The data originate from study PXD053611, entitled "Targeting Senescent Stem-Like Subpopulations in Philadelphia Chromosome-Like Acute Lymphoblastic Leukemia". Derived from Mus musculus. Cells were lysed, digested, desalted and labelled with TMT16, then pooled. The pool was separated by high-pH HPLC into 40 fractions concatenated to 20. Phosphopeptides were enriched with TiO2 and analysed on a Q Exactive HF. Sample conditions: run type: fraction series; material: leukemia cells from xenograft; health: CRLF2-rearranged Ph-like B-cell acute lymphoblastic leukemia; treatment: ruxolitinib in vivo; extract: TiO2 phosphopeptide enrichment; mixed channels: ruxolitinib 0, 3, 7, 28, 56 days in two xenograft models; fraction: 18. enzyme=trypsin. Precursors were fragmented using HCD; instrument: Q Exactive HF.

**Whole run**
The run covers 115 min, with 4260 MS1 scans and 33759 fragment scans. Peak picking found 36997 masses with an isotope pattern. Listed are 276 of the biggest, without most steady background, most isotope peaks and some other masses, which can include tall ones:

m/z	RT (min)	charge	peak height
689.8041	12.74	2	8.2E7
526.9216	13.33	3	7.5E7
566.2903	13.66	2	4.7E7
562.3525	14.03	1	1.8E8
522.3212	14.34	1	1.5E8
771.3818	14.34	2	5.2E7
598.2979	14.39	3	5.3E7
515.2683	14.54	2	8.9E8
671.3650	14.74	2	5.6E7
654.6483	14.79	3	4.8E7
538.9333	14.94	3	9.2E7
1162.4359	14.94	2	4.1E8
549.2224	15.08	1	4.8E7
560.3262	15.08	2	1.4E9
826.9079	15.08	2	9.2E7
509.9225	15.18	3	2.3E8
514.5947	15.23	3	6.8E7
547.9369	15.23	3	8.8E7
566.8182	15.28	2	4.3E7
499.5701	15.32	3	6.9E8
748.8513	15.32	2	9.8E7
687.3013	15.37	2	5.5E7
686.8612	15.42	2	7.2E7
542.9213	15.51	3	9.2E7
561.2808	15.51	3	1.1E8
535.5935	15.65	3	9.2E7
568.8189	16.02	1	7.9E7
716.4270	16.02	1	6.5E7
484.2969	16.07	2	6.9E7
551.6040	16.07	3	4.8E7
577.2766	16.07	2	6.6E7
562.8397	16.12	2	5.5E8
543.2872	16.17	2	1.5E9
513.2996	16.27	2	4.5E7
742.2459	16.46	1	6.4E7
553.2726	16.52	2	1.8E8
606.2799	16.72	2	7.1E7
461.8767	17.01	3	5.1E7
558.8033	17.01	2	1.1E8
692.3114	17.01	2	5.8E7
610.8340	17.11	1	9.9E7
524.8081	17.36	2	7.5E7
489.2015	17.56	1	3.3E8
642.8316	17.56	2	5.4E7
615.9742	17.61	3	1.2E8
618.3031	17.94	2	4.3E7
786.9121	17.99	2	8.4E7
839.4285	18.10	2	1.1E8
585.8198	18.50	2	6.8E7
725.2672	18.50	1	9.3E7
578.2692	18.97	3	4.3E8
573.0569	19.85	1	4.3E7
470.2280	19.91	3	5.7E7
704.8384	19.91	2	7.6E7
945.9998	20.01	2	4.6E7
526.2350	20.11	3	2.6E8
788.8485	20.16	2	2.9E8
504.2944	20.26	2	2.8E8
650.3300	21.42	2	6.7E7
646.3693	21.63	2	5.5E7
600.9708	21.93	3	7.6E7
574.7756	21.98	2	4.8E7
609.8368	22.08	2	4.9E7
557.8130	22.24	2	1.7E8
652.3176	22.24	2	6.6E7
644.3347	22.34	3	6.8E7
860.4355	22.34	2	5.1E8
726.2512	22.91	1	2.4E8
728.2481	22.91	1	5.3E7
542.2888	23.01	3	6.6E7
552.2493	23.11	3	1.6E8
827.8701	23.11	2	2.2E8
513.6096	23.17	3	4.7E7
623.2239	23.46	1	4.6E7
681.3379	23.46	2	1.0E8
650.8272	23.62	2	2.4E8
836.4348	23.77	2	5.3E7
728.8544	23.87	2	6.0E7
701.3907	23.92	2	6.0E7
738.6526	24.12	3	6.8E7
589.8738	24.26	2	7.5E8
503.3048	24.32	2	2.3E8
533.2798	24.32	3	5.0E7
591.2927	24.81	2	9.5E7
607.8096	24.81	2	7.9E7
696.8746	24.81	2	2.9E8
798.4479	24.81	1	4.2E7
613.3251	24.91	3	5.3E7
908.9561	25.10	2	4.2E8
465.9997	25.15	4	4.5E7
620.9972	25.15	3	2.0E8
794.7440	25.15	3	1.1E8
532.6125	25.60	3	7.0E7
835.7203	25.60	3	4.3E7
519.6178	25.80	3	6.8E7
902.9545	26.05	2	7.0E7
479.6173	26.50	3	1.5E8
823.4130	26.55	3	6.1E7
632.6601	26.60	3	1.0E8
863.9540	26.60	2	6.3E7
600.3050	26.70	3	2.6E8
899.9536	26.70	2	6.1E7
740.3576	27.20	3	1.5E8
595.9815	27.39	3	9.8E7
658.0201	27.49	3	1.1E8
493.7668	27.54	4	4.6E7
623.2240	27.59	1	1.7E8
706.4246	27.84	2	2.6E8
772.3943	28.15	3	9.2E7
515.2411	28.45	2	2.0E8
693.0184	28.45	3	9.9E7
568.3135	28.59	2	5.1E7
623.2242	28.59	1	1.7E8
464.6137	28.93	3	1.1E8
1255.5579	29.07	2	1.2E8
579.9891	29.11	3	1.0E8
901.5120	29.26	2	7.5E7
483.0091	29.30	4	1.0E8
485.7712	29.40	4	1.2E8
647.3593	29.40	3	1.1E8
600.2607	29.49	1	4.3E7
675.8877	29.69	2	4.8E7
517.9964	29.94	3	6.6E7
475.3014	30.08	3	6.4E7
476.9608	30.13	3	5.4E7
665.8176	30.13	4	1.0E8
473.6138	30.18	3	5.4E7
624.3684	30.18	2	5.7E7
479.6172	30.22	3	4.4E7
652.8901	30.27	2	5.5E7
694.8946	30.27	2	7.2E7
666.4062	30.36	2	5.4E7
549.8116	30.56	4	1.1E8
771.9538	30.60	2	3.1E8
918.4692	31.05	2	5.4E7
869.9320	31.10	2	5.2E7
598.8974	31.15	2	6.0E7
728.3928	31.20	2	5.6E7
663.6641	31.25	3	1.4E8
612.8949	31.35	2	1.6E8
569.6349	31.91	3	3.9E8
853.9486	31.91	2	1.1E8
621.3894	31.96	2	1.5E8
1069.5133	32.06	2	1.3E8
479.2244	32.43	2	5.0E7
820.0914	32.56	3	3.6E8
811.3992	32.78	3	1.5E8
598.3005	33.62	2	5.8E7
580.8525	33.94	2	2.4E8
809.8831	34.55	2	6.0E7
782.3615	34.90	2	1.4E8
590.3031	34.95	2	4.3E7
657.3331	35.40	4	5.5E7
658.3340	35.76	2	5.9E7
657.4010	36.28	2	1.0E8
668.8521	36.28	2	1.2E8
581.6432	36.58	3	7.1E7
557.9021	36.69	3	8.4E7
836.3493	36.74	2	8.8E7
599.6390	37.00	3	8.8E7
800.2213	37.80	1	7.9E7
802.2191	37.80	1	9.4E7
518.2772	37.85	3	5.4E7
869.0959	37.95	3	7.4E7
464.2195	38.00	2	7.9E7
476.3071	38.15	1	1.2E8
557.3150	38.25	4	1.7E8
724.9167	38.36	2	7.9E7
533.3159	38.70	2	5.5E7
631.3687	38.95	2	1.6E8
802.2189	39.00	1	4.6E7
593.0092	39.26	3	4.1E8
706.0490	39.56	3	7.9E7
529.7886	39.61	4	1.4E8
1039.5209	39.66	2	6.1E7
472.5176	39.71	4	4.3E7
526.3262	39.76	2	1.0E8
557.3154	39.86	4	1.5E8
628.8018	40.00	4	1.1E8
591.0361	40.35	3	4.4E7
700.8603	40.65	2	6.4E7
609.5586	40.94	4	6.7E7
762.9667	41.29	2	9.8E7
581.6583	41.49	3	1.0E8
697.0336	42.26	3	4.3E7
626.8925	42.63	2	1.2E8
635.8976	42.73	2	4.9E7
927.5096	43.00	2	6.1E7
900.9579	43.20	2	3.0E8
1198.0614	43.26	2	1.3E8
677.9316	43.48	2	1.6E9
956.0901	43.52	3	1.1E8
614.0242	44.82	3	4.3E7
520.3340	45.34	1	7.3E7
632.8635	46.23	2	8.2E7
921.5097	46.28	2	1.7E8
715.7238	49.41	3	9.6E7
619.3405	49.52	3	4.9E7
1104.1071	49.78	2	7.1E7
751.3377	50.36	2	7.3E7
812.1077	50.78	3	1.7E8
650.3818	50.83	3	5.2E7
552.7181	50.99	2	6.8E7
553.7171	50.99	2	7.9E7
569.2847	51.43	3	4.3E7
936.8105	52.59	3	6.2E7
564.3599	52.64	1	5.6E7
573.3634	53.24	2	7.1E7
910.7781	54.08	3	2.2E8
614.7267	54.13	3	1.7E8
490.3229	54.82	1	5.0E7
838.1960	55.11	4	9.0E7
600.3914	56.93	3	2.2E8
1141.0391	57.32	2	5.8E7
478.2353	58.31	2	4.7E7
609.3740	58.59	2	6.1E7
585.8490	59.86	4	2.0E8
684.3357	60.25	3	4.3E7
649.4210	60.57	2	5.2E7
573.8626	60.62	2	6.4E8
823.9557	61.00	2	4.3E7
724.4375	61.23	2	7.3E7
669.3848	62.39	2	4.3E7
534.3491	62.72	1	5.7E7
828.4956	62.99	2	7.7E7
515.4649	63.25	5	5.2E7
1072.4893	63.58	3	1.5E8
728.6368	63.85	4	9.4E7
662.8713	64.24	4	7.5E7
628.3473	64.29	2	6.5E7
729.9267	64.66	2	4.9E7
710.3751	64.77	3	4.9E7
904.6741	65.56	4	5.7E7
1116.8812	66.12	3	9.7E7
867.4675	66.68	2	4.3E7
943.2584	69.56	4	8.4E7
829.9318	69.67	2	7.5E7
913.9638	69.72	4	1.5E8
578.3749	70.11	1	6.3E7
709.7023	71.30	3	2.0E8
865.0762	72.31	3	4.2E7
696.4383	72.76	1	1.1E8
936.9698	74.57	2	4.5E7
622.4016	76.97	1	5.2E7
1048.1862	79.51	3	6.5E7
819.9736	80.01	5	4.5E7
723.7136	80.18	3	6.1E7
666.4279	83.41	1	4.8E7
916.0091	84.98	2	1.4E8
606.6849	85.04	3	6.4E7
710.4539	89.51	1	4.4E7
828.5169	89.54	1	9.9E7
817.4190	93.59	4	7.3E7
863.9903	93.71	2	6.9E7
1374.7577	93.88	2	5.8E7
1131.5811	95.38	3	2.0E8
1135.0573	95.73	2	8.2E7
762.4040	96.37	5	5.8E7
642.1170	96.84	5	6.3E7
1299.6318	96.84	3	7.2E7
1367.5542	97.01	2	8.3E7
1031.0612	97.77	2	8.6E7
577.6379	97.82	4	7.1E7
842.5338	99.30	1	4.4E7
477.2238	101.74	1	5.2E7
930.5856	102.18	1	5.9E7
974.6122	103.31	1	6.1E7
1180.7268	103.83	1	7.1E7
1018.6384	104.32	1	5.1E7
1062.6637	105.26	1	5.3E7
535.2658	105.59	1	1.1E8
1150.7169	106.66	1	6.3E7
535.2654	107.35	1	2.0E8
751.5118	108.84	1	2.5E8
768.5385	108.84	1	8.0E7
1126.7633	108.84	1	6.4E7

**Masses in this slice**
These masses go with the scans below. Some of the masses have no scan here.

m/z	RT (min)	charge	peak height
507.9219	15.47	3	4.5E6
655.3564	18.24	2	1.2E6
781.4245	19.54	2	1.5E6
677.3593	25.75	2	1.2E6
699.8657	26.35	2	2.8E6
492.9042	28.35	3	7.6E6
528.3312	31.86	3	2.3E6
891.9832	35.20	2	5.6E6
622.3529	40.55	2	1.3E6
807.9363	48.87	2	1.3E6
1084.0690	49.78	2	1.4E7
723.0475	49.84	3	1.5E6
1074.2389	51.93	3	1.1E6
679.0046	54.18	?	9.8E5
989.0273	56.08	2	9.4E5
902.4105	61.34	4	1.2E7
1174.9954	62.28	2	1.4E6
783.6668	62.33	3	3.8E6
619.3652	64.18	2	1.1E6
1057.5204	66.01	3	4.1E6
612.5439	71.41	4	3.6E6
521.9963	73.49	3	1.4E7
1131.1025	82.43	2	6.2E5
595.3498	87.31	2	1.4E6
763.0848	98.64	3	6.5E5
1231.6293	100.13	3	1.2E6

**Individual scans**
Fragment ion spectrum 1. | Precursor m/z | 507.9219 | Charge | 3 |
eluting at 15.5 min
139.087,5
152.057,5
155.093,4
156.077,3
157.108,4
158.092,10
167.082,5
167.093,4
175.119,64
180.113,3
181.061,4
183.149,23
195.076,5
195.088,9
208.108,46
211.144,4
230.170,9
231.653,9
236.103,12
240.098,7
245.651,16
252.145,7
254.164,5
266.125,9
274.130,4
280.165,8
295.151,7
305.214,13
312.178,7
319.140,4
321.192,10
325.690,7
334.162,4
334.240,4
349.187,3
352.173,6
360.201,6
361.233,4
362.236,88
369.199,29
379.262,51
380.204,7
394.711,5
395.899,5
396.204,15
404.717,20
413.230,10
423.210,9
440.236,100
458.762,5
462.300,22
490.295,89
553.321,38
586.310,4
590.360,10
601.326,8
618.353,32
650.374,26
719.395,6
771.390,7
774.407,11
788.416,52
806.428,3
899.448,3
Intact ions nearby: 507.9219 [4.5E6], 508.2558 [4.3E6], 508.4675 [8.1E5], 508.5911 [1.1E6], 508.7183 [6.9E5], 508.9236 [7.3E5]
Fragment annotation:
157.108,y1-H2O
158.092,y1-NH3
167.093,internal-GH-CO
175.119,y1
183.149,internal-PI-CO
195.088,internal-GH
211.144,internal-PI
266.125,internal-AGH
295.151,y2-NH3
305.214,whole tag
312.178,y2
325.690,y6²⁺
334.240,a1
352.173,y3-NH3
360.201,y7-H3PO4²⁺
362.236,b1
369.199,y3
423.210,y4-NH3
440.236,y4
462.300,a2
490.295,b2
553.321,y5
590.360,a3
601.326,b3-NH3
618.353,b3
650.374,y6
719.395,y7-H3PO4
774.407,b5-H3PO4
806.428,y8-H3PO4
Possible peptides:
- (tmtpro)-GQQSS(ph)PIAGHR (95%)

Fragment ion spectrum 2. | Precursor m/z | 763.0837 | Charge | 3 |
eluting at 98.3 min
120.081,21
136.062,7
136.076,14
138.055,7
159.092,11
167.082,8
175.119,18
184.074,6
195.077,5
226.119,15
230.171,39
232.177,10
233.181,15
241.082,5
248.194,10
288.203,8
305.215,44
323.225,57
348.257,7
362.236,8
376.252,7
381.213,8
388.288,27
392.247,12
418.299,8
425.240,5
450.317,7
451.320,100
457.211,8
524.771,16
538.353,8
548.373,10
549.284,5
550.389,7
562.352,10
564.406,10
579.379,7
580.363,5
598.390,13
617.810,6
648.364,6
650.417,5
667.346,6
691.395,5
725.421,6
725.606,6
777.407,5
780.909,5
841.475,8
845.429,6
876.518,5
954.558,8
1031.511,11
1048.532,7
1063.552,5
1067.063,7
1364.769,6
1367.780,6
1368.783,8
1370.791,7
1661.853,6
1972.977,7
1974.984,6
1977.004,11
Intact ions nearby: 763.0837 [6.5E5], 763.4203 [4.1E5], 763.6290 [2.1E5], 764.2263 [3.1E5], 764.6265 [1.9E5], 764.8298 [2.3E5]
Fragment annotation:
120.081,F immonium
159.092,W immonium
305.215,whole tag
392.247,b1
451.320,y1
524.771,b6²⁺
598.390,y2
617.810,b7²⁺
648.364,b3
667.346,b8²⁺
777.407,b4
780.909,b10²⁺
841.475,y4
845.429,b11²⁺
954.558,y5
1031.511,b6-NH3
1048.532,b6
Possible peptides:
- (tmtpro)-SQQERDWVLNEFK(tmtpro) (99%)

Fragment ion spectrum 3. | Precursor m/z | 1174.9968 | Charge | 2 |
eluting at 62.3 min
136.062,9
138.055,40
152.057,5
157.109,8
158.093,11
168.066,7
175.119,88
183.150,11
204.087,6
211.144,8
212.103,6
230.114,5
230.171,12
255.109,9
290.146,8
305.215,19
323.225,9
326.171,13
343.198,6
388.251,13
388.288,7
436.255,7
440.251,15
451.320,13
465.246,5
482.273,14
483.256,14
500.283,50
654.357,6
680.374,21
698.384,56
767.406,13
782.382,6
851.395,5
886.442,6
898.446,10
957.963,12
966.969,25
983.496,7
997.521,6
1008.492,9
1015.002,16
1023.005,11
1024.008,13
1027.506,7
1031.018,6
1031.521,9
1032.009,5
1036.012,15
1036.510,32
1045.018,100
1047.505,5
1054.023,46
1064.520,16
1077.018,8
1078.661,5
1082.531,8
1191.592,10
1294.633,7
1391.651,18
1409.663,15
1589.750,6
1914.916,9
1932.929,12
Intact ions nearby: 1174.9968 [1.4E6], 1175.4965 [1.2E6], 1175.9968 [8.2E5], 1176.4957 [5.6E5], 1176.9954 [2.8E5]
Fragment annotation:
157.109,y1-H2O
158.093,y1-NH3
175.119,y1
290.146,y2
305.215,whole tag
326.171,internal-PLD
436.255,b1
482.273,y4-H2O
483.256,y4-NH3
500.283,y4
680.374,y6-H2O
698.384,y6
767.406,y7-H3PO4
Possible peptides:
- (tmtpro)-MS(ph)C(cam)FSRPSM(ox)S(ph)PTPLDR (40%)
- (tmtpro)-MSC(cam)FS(ph)RPSM(ox)S(ph)PTPLDR (30%)
- (tmtpro)-MSC(cam)FSRPS(ph)M(ox)S(ph)PTPLDR (10%)

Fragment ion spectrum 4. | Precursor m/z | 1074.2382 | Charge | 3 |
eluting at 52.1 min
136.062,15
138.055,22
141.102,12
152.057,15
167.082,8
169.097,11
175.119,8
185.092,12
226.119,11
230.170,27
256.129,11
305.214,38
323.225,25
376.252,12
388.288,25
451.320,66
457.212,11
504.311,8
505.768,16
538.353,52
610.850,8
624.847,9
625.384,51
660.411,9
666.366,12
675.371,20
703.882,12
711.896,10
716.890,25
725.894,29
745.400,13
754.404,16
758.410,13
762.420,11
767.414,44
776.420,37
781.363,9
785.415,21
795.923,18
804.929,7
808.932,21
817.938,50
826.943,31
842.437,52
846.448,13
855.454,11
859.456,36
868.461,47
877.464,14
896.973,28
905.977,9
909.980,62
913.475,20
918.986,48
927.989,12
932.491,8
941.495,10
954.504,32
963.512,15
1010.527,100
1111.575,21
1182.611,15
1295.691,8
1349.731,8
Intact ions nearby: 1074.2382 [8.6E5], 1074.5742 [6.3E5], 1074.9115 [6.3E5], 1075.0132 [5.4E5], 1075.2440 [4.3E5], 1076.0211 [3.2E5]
Fragment annotation:
141.102,internal-PA-CO
167.082,internal-PS-H2O
169.097,internal-PA
185.092,internal-PS
226.119,internal-PAG
305.214,whole tag
376.252,b1
451.320,y1
504.311,b2
505.768,y7²⁺
538.353,y2
624.847,b9²⁺
625.384,y3
660.411,b3
666.366,b10-H2O²⁺
675.371,b10²⁺
716.890,b11-H2O²⁺
725.894,b11²⁺
776.420,b12²⁺
785.415,y4
817.938,b13-H2O²⁺
826.943,b13²⁺
842.437,y5
868.461,b14-H2O²⁺
877.464,b14²⁺
913.475,y6
918.986,b15-H2O²⁺
927.989,b15²⁺
954.504,b16-H2O²⁺
963.512,b16²⁺
1010.527,y7
1111.575,y8
1182.611,y9
1295.691,y10
1349.731,b10
Possible peptides:
- (tmtpro)-AQRPSTTTTTTTTTTALATPAGC(cam)SSK(tmtpro) (99%)

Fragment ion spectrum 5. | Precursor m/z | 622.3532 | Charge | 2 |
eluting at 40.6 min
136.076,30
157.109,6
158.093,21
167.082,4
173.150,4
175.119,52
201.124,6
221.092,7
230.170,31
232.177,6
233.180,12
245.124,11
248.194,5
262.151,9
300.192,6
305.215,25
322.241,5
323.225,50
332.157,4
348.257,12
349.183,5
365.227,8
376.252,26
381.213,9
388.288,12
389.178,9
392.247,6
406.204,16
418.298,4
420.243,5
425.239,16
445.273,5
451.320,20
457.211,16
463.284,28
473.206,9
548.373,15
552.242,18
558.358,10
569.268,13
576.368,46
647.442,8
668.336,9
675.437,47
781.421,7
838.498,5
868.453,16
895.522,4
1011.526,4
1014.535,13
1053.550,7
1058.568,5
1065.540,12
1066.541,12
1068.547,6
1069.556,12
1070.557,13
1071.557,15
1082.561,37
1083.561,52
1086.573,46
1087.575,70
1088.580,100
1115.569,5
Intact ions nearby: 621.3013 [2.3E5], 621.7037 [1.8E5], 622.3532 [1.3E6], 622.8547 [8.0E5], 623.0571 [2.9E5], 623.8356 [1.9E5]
Fragment annotation:
136.076,Y immonium
157.109,y1-H2O
158.093,y1-NH3
175.119,y1
245.124,y2-NH3
262.151,y2
300.192,internal-SLV
305.215,whole tag
332.157,y3-NH3
348.257,a1
349.183,y3
376.252,b1
389.178,y4-NH3
406.204,y4
445.273,b2-H2O
463.284,b2
548.373,a3
552.242,y5-NH3
558.358,b3-H2O
569.268,y5
576.368,b3
647.442,a4
668.336,y6
675.437,b4
781.421,y7
838.498,b5
868.453,y8
895.522,b6
Possible peptides:
- (tmtpro)-ASLVYGSSR (99%)

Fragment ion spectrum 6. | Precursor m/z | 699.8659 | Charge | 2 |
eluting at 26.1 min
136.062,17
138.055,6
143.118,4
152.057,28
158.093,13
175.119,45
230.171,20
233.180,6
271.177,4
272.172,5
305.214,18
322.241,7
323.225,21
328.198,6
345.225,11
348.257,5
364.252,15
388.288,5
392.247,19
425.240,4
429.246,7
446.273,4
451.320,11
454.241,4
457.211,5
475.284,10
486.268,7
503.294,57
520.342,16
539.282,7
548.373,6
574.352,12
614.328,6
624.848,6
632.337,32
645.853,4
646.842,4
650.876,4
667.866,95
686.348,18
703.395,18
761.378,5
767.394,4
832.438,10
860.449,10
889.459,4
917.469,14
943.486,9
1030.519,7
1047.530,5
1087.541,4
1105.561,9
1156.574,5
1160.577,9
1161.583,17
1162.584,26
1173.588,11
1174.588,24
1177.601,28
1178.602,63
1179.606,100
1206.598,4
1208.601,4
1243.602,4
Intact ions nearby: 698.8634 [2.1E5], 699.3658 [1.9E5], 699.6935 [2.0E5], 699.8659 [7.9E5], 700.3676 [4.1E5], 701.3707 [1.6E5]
Fragment annotation:
158.093,y1-NH3
175.119,y1
271.177,y2-NH3
305.214,whole tag
328.198,y3-NH3
345.225,y3
364.252,a1
392.247,b1
429.246,y4-NH3
446.273,y4
475.284,b2-CH4SO
486.268,y5-NH3
503.294,y5
539.282,b2
574.352,b3-CH4SO
614.328,y6-H2O
632.337,y6
667.866,precursor-CH4SO²⁺
703.395,b4-CH4SO
761.378,y7
767.394,b4
832.438,b5-CH4SO
860.449,y8
889.459,b6-CH4SO
943.486,y9-CH4SO
1047.530,b8-CH4SO
1206.598,b9-H2O
Possible peptides:
- (tmtpro)-SM(ox)VEEGTGLR (99%)

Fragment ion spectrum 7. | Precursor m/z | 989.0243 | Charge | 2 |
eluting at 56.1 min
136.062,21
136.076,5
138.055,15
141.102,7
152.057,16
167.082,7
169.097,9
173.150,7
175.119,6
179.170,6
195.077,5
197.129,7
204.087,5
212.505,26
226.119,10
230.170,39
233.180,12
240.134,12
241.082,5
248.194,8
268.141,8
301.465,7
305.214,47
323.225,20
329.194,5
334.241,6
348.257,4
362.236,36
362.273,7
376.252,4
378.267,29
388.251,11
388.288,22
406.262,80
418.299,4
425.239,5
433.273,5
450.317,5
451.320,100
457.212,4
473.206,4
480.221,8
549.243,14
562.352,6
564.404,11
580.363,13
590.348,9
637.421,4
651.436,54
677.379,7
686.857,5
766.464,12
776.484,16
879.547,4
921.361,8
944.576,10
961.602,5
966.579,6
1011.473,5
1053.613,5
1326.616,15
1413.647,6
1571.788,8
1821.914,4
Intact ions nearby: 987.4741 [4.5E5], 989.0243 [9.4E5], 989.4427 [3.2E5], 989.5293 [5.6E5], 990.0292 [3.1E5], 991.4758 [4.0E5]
Fragment annotation:
305.214,whole tag
378.267,a1
406.262,b1
451.320,y1
562.352,a3
564.404,y2
590.348,b3
651.436,y3
677.379,b4
766.464,y4
879.547,y5
966.579,y6
1011.473,b7
1053.613,y7
1326.616,b10
1413.647,b11
1571.788,y12
Possible peptides:
- (tmtpro)-TPSSC(cam)SSSLDSIK(tmtpro) (99%)

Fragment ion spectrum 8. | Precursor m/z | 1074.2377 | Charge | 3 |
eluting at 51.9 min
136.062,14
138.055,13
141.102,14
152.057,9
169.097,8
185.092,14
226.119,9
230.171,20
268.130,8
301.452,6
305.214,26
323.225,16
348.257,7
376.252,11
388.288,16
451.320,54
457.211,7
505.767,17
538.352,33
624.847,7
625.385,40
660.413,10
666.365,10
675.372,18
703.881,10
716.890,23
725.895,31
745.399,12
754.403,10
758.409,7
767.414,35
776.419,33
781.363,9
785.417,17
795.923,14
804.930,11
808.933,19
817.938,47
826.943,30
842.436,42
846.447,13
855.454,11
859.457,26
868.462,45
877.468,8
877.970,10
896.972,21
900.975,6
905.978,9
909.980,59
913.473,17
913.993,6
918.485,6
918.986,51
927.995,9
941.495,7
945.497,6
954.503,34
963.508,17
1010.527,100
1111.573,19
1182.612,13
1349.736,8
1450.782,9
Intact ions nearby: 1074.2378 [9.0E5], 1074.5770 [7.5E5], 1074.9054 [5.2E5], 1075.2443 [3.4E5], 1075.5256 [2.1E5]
The same precursor as scan 4 and at about the same time. The peaks in common include scan 4's y3, y4, y5, y6, y7, y7²⁺, y8 and y9.
Fragment annotation:
141.102,internal-PA-CO
169.097,internal-PA
185.092,internal-PS
226.119,internal-PAG
305.214,whole tag
348.257,a1
376.252,b1
451.320,y1
505.767,y7²⁺
538.352,y2
624.847,b9²⁺
625.385,y3
660.413,b3
666.365,b10-H2O²⁺
675.372,b10²⁺
716.890,b11-H2O²⁺
725.895,b11²⁺
776.419,b12²⁺
785.417,y4
817.938,b13-H2O²⁺
826.943,b13²⁺
842.436,y5
868.462,b14-H2O²⁺
877.468,b14²⁺
877.970,b14²⁺ iso1
913.473,y6
918.986,b15-H2O²⁺
927.995,b15²⁺
954.503,b16-H2O²⁺
963.508,b16²⁺
1010.527,y7
1111.573,y8
1182.612,y9
1349.736,b10
1450.782,b11
Possible peptides:
- (tmtpro)-AQRPSTTTTTTTTTTALATPAGC(cam)SSK(tmtpro) (99%)

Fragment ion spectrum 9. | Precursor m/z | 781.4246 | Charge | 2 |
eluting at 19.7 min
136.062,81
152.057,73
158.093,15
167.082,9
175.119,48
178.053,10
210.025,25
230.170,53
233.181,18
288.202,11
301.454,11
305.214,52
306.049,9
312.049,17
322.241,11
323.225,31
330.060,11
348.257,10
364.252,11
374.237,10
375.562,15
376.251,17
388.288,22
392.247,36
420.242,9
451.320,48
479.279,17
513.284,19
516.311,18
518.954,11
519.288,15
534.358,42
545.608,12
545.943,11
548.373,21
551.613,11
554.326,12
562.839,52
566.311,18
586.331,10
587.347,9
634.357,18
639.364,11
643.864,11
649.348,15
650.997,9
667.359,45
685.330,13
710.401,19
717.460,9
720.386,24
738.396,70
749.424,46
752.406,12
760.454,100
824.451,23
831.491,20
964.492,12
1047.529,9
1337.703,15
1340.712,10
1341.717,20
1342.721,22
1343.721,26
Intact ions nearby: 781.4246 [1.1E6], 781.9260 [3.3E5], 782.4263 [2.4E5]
Fragment annotation:
305.214,whole tag
364.252,a1
392.247,b1
451.320,y1
479.279,b2
534.358,y2-CH4SO
566.311,b3
639.364,a4
649.348,b4-H2O
667.359,b4
710.401,a5
720.386,b5-H2O
738.396,b5
749.424,precursor-CH4SO²⁺
760.454,y4-CH4SO
824.451,y4
831.491,y5-CH4SO
964.492,b7
1047.529,b8-CH4SO
Possible peptides:
- (tmtpro)-SSSTAPEM(ox)K(tmtpro) (99%)

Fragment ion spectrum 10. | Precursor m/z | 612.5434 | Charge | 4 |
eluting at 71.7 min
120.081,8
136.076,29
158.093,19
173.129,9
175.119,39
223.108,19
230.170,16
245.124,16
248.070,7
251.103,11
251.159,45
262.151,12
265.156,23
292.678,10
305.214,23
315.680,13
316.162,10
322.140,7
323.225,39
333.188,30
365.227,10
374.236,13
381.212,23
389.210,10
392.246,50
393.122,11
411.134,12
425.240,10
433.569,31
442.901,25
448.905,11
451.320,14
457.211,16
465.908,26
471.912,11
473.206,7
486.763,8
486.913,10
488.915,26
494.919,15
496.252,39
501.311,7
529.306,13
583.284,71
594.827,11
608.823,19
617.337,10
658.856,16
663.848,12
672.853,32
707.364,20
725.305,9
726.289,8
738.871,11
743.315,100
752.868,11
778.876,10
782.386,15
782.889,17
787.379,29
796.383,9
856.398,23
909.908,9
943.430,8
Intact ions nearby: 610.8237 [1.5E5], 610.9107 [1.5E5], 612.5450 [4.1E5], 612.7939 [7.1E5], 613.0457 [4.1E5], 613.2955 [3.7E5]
Fragment annotation:
120.081,F immonium
136.076,Y immonium
158.093,y1-NH3
175.119,y1
223.108,internal-SY-CO
245.124,y2-NH3
248.070,internal-C(cam)S
251.103,internal-SY
262.151,y2
265.156,b2²⁺
305.214,whole tag
315.680,b3²⁺
316.162,y3-NH3
322.140,internal-SYA
333.188,y3
392.246,b1
393.122,internal-C(cam)SY-H2O
411.134,internal-C(cam)SY
448.905,b9³⁺
486.763,b6²⁺
496.252,y4
501.311,a2
529.306,b2
583.284,y5
608.823,b8²⁺
663.848,b9-H2O²⁺
672.853,b9²⁺
725.305,y6-H2O
726.289,y6-NH3
743.315,y6
752.868,b10²⁺
787.379,b11-H2O²⁺
796.383,b11²⁺
856.398,y7
943.430,y8
Possible peptides:
- (tmtpro)-SHTGERPFQC(cam)SLC(cam)SYASR (99%)

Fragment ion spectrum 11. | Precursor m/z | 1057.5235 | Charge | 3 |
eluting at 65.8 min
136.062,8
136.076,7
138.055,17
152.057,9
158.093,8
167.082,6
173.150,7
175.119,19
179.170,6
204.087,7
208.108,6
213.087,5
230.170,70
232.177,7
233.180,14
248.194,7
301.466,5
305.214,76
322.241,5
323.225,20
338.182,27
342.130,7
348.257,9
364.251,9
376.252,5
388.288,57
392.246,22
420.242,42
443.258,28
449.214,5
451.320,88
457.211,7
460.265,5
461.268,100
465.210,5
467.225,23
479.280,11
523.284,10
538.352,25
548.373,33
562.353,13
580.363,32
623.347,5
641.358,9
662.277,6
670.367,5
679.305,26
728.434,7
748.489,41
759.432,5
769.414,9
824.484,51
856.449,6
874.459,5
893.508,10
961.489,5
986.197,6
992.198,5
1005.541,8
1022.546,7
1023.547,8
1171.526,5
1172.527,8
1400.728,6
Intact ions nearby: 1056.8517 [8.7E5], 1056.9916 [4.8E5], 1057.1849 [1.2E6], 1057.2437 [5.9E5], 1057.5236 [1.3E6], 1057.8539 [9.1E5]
Fragment annotation:
305.214,whole tag
364.251,a1
392.246,b1
451.320,y1
461.268,b2-H2O
479.280,b2
562.353,y2-H2O
580.363,y2
824.484,y4
874.459,b6-H3PO4
893.508,y5-H3PO4
1022.546,y6-H3PO4
1023.547,y6-H3PO4 iso1
Possible peptides:
- (tmtpro)-SSPTQS(ph)LSNSNEK(tmtpro)ES(ph)PFEK(tmtpro) selected as M+2 (30%)
- (tmtpro)-SSPT(ph)QSLSNSNEK(tmtpro)ES(ph)PFEK(tmtpro) selected as M+2 (15%)
- (tmtpro)-SS(ph)PTQSLSNSNEK(tmtpro)ES(ph)PFEK(tmtpro) selected as M+2 (15%)
- (tmtpro)-SSPTQSLS(ph)NSNEK(tmtpro)ES(ph)PFEK(tmtpro) selected as M+2 (10%)

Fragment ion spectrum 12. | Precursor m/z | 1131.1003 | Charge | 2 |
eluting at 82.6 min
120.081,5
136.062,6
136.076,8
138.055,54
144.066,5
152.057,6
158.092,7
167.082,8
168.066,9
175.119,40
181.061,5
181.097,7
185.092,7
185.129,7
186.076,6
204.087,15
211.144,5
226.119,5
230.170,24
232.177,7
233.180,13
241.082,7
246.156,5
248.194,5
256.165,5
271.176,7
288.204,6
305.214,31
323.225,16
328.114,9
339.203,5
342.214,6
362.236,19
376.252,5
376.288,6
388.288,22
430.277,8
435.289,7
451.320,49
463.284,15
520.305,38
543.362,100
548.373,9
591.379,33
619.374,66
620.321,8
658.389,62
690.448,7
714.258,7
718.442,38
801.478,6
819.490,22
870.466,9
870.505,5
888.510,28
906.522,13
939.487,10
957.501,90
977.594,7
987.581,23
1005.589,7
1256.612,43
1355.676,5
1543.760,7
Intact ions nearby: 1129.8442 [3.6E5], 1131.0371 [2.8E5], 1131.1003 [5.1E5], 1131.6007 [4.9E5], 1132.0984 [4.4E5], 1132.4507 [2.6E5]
Fragment annotation:
158.092,y1-NH3
167.082,internal-PS-H2O
175.119,y1
185.092,internal-PS
185.129,internal-LA
256.165,internal-GVV
271.176,y2-NH3
288.204,y2
305.214,whole tag
328.114,internal-PDD
342.214,y3-NH3
362.236,b1
430.277,y4
435.289,a2
463.284,b2
520.305,b3
543.362,y5
591.379,a4
619.374,b4
658.389,y6
690.448,a5
718.442,b5
801.478,b6-H2O
819.490,b6
870.466,y8
888.510,b7-H2O
906.522,b7
939.487,y9-H2O
957.501,y9
977.594,a8
987.581,b8-H2O
1005.589,b8
1256.612,y12
1355.676,y13
1543.760,y15
Possible peptides:
- (tmtpro)-GTGVVTSVPSDSPDDLAALR (99%)

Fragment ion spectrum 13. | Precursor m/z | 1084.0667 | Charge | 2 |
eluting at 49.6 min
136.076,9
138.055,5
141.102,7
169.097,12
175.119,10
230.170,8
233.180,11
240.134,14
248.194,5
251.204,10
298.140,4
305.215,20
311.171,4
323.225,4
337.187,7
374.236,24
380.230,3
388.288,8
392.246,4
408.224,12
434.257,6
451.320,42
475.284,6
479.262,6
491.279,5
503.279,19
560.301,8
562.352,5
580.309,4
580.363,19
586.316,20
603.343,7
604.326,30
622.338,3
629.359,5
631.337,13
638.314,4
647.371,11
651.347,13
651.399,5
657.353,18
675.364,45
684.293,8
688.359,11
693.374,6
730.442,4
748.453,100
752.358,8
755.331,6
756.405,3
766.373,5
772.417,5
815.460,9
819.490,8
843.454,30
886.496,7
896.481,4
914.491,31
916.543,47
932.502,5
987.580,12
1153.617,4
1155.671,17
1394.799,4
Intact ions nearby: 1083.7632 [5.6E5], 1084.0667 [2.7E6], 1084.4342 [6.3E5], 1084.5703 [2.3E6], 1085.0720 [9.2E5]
Fragment annotation:
141.102,internal-AP-CO
169.097,internal-AP
240.134,internal-APA
298.140,internal-PAE
305.215,whole tag
311.171,internal-APAA
337.187,internal-PAAP
408.224,internal-PAAPA
451.320,y1
479.262,internal-PAAPAA
503.279,b2-H3PO4
562.352,y2-H2O
580.363,y2
604.326,b3-H3PO4
651.399,y3
675.364,b4-H3PO4
684.293,b3-H2O
730.442,y4-H2O
748.453,y4
755.331,b4-H2O
772.417,b5-H3PO4
819.490,y5
843.454,b6-H3PO4
914.491,b7-H3PO4
916.543,y6
987.580,y7
1153.617,b10-H3PO4
1155.671,y9
1394.799,y12
Possible peptides:
- (tmtpro)-S(ph)ETAPAAPAAPAPAEK(tmtpro) (95%)
- (tmtpro)-SET(ph)APAAPAAPAPAEK(tmtpro) (5%)

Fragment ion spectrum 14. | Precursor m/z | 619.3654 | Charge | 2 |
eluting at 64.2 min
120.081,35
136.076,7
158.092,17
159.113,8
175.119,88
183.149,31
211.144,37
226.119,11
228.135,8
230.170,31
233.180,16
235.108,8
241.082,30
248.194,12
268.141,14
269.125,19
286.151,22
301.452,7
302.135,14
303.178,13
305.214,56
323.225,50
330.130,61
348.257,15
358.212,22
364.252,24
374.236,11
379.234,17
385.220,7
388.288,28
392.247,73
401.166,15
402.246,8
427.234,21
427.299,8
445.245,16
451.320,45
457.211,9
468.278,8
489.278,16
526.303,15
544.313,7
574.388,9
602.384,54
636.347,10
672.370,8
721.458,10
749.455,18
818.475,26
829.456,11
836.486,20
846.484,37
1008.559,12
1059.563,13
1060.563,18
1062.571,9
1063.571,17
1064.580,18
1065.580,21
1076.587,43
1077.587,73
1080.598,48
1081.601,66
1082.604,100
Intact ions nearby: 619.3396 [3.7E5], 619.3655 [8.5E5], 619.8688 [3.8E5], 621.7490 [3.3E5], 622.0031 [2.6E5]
Fragment annotation:
120.081,F immonium
158.092,y1-NH3
175.119,y1
286.151,y2-NH3
303.178,y2
305.214,whole tag
358.212,internal-PLF
364.252,a1
385.220,y3-NH3
392.247,b1
402.246,y3
445.245,internal-PLFS
489.278,y4
544.313,internal-PLFSV
574.388,a3
602.384,b3
636.347,y5
672.370,internal-PLFSVQ
721.458,a4
749.455,b4
818.475,b5-H2O
829.456,y7-NH3
836.486,b5
846.484,y7
Possible peptides:
- (tmtpro)-SPLFSVQR (99%)

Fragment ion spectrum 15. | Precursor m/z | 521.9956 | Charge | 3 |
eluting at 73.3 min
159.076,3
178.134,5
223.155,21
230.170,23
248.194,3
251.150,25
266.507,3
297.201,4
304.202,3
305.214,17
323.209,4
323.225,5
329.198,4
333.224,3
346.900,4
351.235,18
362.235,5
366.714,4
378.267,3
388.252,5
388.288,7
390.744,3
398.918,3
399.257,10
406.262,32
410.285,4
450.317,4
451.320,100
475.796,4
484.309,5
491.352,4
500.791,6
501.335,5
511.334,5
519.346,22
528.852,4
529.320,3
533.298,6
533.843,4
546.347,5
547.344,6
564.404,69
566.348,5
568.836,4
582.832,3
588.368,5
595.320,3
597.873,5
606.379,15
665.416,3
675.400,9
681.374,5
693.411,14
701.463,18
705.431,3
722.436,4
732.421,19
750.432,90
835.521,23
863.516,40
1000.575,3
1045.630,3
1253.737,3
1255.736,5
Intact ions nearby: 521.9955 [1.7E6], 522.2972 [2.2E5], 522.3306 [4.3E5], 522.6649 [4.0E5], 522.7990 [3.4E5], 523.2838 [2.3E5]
Fragment annotation:
223.155,internal-IH-CO
251.150,internal-IH
305.214,whole tag
351.235,y3²⁺
378.267,a1
406.262,b1
451.320,y1
491.352,a2
500.791,b7²⁺
501.335,b2-H2O
519.346,b2
564.404,y2
588.368,b3-H2O
606.379,b3
665.416,a4
675.400,b4-H2O
693.411,b4
701.463,y3
722.436,a5
732.421,b5-H2O
750.432,b5
835.521,a6
863.516,b6
1000.575,b7
1045.630,y7
Possible peptides:
- (tmtpro)-TISSGIHLK(tmtpro) (99%)

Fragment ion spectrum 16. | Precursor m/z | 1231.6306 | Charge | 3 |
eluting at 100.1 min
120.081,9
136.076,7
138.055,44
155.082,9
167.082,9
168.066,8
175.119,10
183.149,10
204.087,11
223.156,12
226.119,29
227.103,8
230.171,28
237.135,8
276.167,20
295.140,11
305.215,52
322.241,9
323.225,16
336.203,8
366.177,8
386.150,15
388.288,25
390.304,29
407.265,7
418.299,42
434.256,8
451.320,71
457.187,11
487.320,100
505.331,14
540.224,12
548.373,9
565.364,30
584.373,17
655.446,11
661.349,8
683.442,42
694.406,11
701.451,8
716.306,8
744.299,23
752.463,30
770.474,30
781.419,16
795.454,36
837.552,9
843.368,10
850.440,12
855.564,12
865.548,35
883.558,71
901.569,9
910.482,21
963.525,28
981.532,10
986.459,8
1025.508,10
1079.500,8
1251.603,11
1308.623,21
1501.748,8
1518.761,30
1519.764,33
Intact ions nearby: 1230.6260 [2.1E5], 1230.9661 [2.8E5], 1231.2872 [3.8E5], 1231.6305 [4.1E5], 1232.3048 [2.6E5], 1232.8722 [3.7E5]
Fragment annotation:
155.082,internal-GP
226.119,internal-PQ
227.103,internal-PE
237.135,internal-VH
305.215,whole tag
336.203,internal-VVH
386.150,internal-PQC(cam)
390.304,a1
418.299,b1
451.320,y1
457.187,internal-PQC(cam)A
487.320,b2-H3PO4
565.364,y2
584.373,b3-H3PO4
683.442,b4-H3PO4
694.406,y3
770.474,b5-H3PO4
781.419,b4
795.454,y4
850.440,b5-H2O
883.558,b6-H3PO4
910.482,y5
963.525,b6-H2O
981.532,b6
1025.508,y6
1251.603,y8
1308.623,y9
1501.748,y11-NH3
1518.761,y11
1519.764,y11 iso1
Possible peptides:
- (tmtpro)-IS(ph)PVSLPQC(cam)ATGEVVHIPIGPEDDTENK(tmtpro) selected as M+2 (99%)

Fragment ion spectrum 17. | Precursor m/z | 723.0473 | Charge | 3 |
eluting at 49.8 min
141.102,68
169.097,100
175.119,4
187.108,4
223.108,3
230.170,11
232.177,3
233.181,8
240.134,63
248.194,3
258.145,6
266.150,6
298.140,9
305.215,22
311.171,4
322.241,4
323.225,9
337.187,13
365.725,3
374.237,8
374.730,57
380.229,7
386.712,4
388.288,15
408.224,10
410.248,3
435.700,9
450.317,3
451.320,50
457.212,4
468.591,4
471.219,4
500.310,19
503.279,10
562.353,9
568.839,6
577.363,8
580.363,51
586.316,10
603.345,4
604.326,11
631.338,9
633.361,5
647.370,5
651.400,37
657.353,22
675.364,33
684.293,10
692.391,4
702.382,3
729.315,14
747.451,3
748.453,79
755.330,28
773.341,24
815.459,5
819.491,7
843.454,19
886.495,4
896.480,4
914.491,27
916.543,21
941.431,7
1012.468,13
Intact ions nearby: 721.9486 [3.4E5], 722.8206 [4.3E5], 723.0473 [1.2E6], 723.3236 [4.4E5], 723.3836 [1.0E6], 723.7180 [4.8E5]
Same neutral mass as scan 13, at another charge and at about the same time. Recurring here: scan 13's y1, y2, y3, y4, y5 and y6.
Fragment annotation:
141.102,internal-AP-CO
169.097,internal-AP
240.134,internal-APA
266.150,internal-PAP
298.140,internal-PAE
305.215,whole tag
311.171,internal-APAA
337.187,internal-PAAP
365.725,y4-H2O²⁺
374.730,y4²⁺
408.224,internal-PAAPA
410.248,y5²⁺
451.320,y1
503.279,b2-H3PO4
562.353,y2-H2O
580.363,y2
604.326,b3-H3PO4
651.400,y3
675.364,b4-H3PO4
684.293,b3-H2O
748.453,y4
755.330,b4-H2O
773.341,b4
819.491,y5
843.454,b6-H3PO4
914.491,b7-H3PO4
916.543,y6
941.431,b6
1012.468,b7
Possible peptides:
- (tmtpro)-S(ph)ETAPAAPAAPAPAEK(tmtpro) (95%)

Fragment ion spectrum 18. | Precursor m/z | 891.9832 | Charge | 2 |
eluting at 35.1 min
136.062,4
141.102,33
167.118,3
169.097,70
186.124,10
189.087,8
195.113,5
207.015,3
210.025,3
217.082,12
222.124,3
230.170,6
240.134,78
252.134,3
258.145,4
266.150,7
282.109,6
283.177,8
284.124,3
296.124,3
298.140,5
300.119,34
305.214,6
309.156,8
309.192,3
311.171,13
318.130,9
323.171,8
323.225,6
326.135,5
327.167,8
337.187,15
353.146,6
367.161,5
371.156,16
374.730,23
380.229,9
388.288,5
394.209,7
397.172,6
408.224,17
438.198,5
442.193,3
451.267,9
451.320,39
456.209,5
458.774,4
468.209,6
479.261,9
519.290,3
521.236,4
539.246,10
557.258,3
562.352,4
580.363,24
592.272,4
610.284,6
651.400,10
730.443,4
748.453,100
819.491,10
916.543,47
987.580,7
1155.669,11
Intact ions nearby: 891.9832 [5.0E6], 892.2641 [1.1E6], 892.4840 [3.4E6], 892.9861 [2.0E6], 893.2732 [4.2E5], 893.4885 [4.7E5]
Compared with scan 13, the neutral mass is about 384.17 Da lighter. Shared peaks include that scan's y1, y2, y3, y4, y5, y6, y7 and y9.
Fragment annotation:
141.102,internal-AP-CO
169.097,internal-AP
189.087,a2
217.082,b2
240.134,internal-APA
266.150,internal-PAP
298.140,internal-PAE
300.119,b3-H2O
305.214,whole tag
311.171,internal-APAA
318.130,b3
337.187,internal-PAAP
371.156,b4-H2O
408.224,internal-PAAPA
451.320,y1
468.209,b5-H2O
479.261,internal-PAAPAA
539.246,b6-H2O
557.258,b6
562.352,y2-H2O
580.363,y2
610.284,b7-H2O
651.400,y3
730.443,y4-H2O
748.453,y4
819.491,y5
916.543,y6
987.580,y7
1155.669,y9
Possible peptides:
- SETAPAAPAAPAPAEK(tmtpro) (99%)

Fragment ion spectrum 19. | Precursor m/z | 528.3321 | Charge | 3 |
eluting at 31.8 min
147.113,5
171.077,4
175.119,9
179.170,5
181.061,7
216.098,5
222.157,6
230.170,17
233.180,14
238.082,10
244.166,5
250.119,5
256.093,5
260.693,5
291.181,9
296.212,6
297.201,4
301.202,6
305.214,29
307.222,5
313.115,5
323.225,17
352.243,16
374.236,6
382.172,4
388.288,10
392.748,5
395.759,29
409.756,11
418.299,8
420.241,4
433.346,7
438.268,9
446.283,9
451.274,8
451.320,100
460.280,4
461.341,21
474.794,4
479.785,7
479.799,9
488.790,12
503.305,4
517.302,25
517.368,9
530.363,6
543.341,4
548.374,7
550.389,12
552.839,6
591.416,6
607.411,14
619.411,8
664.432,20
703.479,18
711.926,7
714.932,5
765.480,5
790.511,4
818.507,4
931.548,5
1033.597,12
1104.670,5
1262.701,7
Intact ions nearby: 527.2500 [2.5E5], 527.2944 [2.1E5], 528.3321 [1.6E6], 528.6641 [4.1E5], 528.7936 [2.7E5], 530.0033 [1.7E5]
Fragment annotation:
305.214,whole tag
409.756,y5²⁺
451.320,y1
550.389,y2
607.411,y3
765.480,b4
818.507,y5
1033.597,b7
Possible peptides:
- (tmtpro)-SILFPNGVK(tmtpro) (95%)

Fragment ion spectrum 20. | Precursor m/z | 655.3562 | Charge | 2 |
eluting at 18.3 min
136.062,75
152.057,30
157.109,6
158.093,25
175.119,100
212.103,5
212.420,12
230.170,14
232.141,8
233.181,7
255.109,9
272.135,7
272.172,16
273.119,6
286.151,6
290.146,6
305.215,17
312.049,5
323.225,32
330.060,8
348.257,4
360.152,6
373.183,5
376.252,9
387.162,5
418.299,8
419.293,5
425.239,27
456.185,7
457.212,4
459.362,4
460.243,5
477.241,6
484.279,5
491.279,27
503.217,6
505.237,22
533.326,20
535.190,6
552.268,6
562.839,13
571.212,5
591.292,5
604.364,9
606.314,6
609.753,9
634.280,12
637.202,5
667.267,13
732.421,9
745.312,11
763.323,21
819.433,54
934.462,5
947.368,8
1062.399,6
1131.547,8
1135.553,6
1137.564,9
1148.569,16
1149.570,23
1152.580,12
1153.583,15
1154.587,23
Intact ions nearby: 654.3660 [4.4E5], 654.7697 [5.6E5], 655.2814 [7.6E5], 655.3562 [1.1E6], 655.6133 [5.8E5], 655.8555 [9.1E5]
Fragment annotation:
157.109,y1-H2O
158.093,y1-NH3
175.119,y1
286.151,y2-NH3
305.215,whole tag
348.257,a1
373.183,y3-NH3
376.252,b1
477.241,y4
491.279,b2
604.364,b3
732.421,b4
819.433,y7
934.462,y8
Possible peptides:
- (tmtpro)-ADLQTSSQR (99%)

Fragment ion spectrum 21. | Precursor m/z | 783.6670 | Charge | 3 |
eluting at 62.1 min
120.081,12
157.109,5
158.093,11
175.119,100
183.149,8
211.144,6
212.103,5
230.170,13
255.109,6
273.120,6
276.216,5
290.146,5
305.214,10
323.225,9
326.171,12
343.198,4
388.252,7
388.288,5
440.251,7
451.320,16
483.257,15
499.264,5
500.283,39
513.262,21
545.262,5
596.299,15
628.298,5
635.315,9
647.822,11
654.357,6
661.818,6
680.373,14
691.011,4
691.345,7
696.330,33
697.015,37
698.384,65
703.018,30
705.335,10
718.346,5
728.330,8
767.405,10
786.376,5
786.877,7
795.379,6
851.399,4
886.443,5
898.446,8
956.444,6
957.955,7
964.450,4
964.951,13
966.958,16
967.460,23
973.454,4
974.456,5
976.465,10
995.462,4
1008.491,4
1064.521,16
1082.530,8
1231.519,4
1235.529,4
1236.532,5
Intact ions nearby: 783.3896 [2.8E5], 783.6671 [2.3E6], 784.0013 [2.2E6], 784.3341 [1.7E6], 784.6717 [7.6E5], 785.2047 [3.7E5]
Fragment annotation:
120.081,F immonium
157.109,y1-H2O
158.093,y1-NH3
175.119,y1
273.120,y2-NH3
290.146,y2
305.214,whole tag
326.171,internal-PLD
483.257,y4-NH3
500.283,y4
628.298,b8-H3PO4²⁺
680.373,y6-H2O
698.384,y6
767.405,y7-H3PO4
898.446,y8-H3PO4
1082.530,y10-H3PO4
Possible peptides:
- (tmtpro)-M(ox)S(ph)C(cam)FSRPSMS(ph)PTPLDR (45%)
- (tmtpro)-M(ox)SC(cam)FS(ph)RPSMS(ph)PTPLDR (30%)
- (tmtpro)-M(ox)SC(cam)FSRPS(ph)MS(ph)PTPLDR (10%)

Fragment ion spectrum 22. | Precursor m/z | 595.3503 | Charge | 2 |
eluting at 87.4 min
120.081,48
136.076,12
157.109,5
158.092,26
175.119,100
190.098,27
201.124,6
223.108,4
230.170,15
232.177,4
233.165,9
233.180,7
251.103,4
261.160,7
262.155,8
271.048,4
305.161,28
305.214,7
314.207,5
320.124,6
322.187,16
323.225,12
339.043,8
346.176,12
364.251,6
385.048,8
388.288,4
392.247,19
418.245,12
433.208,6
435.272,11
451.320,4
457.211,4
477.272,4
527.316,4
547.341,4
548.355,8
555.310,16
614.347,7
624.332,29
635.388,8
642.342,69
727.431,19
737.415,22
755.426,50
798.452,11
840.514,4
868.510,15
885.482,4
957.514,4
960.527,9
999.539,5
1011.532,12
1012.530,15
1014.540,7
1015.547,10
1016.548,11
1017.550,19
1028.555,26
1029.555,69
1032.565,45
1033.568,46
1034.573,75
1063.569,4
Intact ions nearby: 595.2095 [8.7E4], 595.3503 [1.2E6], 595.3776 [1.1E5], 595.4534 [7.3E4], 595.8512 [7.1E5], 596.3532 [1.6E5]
Fragment annotation:
120.081,F immonium
136.076,Y immonium
157.109,y1-H2O
158.092,y1-NH3
175.119,y1
201.124,internal-SL
223.108,internal-YS-CO
233.165,internal-LF-CO
251.103,internal-YS
261.160,internal-LF
305.161,y2-NH3
305.214,whole tag
314.207,internal-SLL
322.187,y2
364.251,a1
392.247,b1
418.245,y3-NH3
435.272,y3
477.272,internal-YSLL
527.316,a2
548.355,y4
555.310,b2
614.347,a3
624.332,b3-H2O
635.388,y5
642.342,b3
727.431,a4
737.415,b4-H2O
755.426,b4
798.452,y6
840.514,a5
868.510,b5
Possible peptides:
- (tmtpro)-SYSLLFR (99%)

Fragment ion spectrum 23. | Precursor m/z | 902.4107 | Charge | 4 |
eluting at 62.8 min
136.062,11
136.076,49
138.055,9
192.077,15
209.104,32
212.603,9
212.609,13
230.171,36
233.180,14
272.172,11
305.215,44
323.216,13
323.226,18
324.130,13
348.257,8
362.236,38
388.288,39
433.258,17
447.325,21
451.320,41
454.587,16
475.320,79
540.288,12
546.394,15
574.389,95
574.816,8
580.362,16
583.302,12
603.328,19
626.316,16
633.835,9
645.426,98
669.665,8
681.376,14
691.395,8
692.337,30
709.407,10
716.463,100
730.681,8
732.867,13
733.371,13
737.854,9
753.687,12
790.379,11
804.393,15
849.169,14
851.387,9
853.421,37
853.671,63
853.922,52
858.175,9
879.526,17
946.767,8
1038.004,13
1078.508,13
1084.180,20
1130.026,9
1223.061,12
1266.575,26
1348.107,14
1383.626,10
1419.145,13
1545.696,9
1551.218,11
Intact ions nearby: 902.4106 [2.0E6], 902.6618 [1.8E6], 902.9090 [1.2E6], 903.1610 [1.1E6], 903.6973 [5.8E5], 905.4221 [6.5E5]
Fragment annotation:
136.076,Y immonium
305.215,whole tag
362.236,b1
433.258,y4²⁺
447.325,a2
451.320,y1
454.587,y9³⁺
475.320,b2
540.288,y11³⁺
546.394,a3
574.389,b3
574.816,y7²⁺
580.362,y2
583.302,y12³⁺
603.328,y8²⁺
626.316,y13³⁺
645.426,b4
681.376,y9²⁺
691.395,y3-H2O
709.407,y3
716.463,b5
879.526,b6
1038.004,y15-H3PO4²⁺
Possible peptides:
- (tmtpro)-GLVAAYS(ph)GESDS(ph)EEEQERGGPEREEK(tmtpro) (70%)
- (tmtpro)-GLVAAYSGES(ph)DS(ph)EEEQERGGPEREEK(tmtpro) (20%)
- (tmtpro)-GLVAAYS(ph)GES(ph)DSEEEQERGGPEREEK(tmtpro) (5%)

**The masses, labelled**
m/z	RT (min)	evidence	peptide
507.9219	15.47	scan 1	(tmtpro)-GQQSS(ph)PIAGHR
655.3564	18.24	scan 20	(tmtpro)-ADLQTSSQR
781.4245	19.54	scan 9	(tmtpro)-SSSTAPEM(ox)K(tmtpro)
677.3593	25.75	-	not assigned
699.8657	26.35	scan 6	(tmtpro)-SM(ox)VEEGTGLR
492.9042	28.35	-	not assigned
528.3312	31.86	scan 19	(tmtpro)-SILFPNGVK(tmtpro)
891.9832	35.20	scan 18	SETAPAAPAAPAPAEK(tmtpro)
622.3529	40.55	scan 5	(tmtpro)-ASLVYGSSR
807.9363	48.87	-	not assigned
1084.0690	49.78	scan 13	(tmtpro)-S(ph)ETAPAAPAAPAPAEK(tmtpro) (site uncertain)
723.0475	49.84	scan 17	(tmtpro)-S(ph)ETAPAAPAAPAPAEK(tmtpro)
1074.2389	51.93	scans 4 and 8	(tmtpro)-AQRPSTTTTTTTTTTALATPAGC(cam)SSK(tmtpro)
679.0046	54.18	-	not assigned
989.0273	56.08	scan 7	(tmtpro)-TPSSC(cam)SSSLDSIK(tmtpro)
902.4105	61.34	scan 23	(tmtpro)-GLVAAYS(ph)GESDS(ph)EEEQERGGPEREEK(tmtpro) (site uncertain)
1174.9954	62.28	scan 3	(tmtpro)-MS(ph)C(cam)FSRPSM(ox)S(ph)PTPLDR (only a guess)
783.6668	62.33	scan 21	(tmtpro)-M(ox)S(ph)C(cam)FSRPSMS(ph)PTPLDR (site uncertain)
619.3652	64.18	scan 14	(tmtpro)-SPLFSVQR
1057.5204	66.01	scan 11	(tmtpro)-SSPTQS(ph)LSNSNEK(tmtpro)ES(ph)PFEK(tmtpro) selected as M+2 (only a guess)
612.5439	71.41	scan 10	(tmtpro)-SHTGERPFQC(cam)SLC(cam)SYASR
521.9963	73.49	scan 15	(tmtpro)-TISSGIHLK(tmtpro)
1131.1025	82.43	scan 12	(tmtpro)-GTGVVTSVPSDSPDDLAALR
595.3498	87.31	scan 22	(tmtpro)-SYSLLFR
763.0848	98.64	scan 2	(tmtpro)-SQQERDWVLNEFK(tmtpro)
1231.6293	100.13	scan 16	(tmtpro)-IS(ph)PVSLPQC(cam)ATGEVVHIPIGPEDDTENK(tmtpro) selected as M+2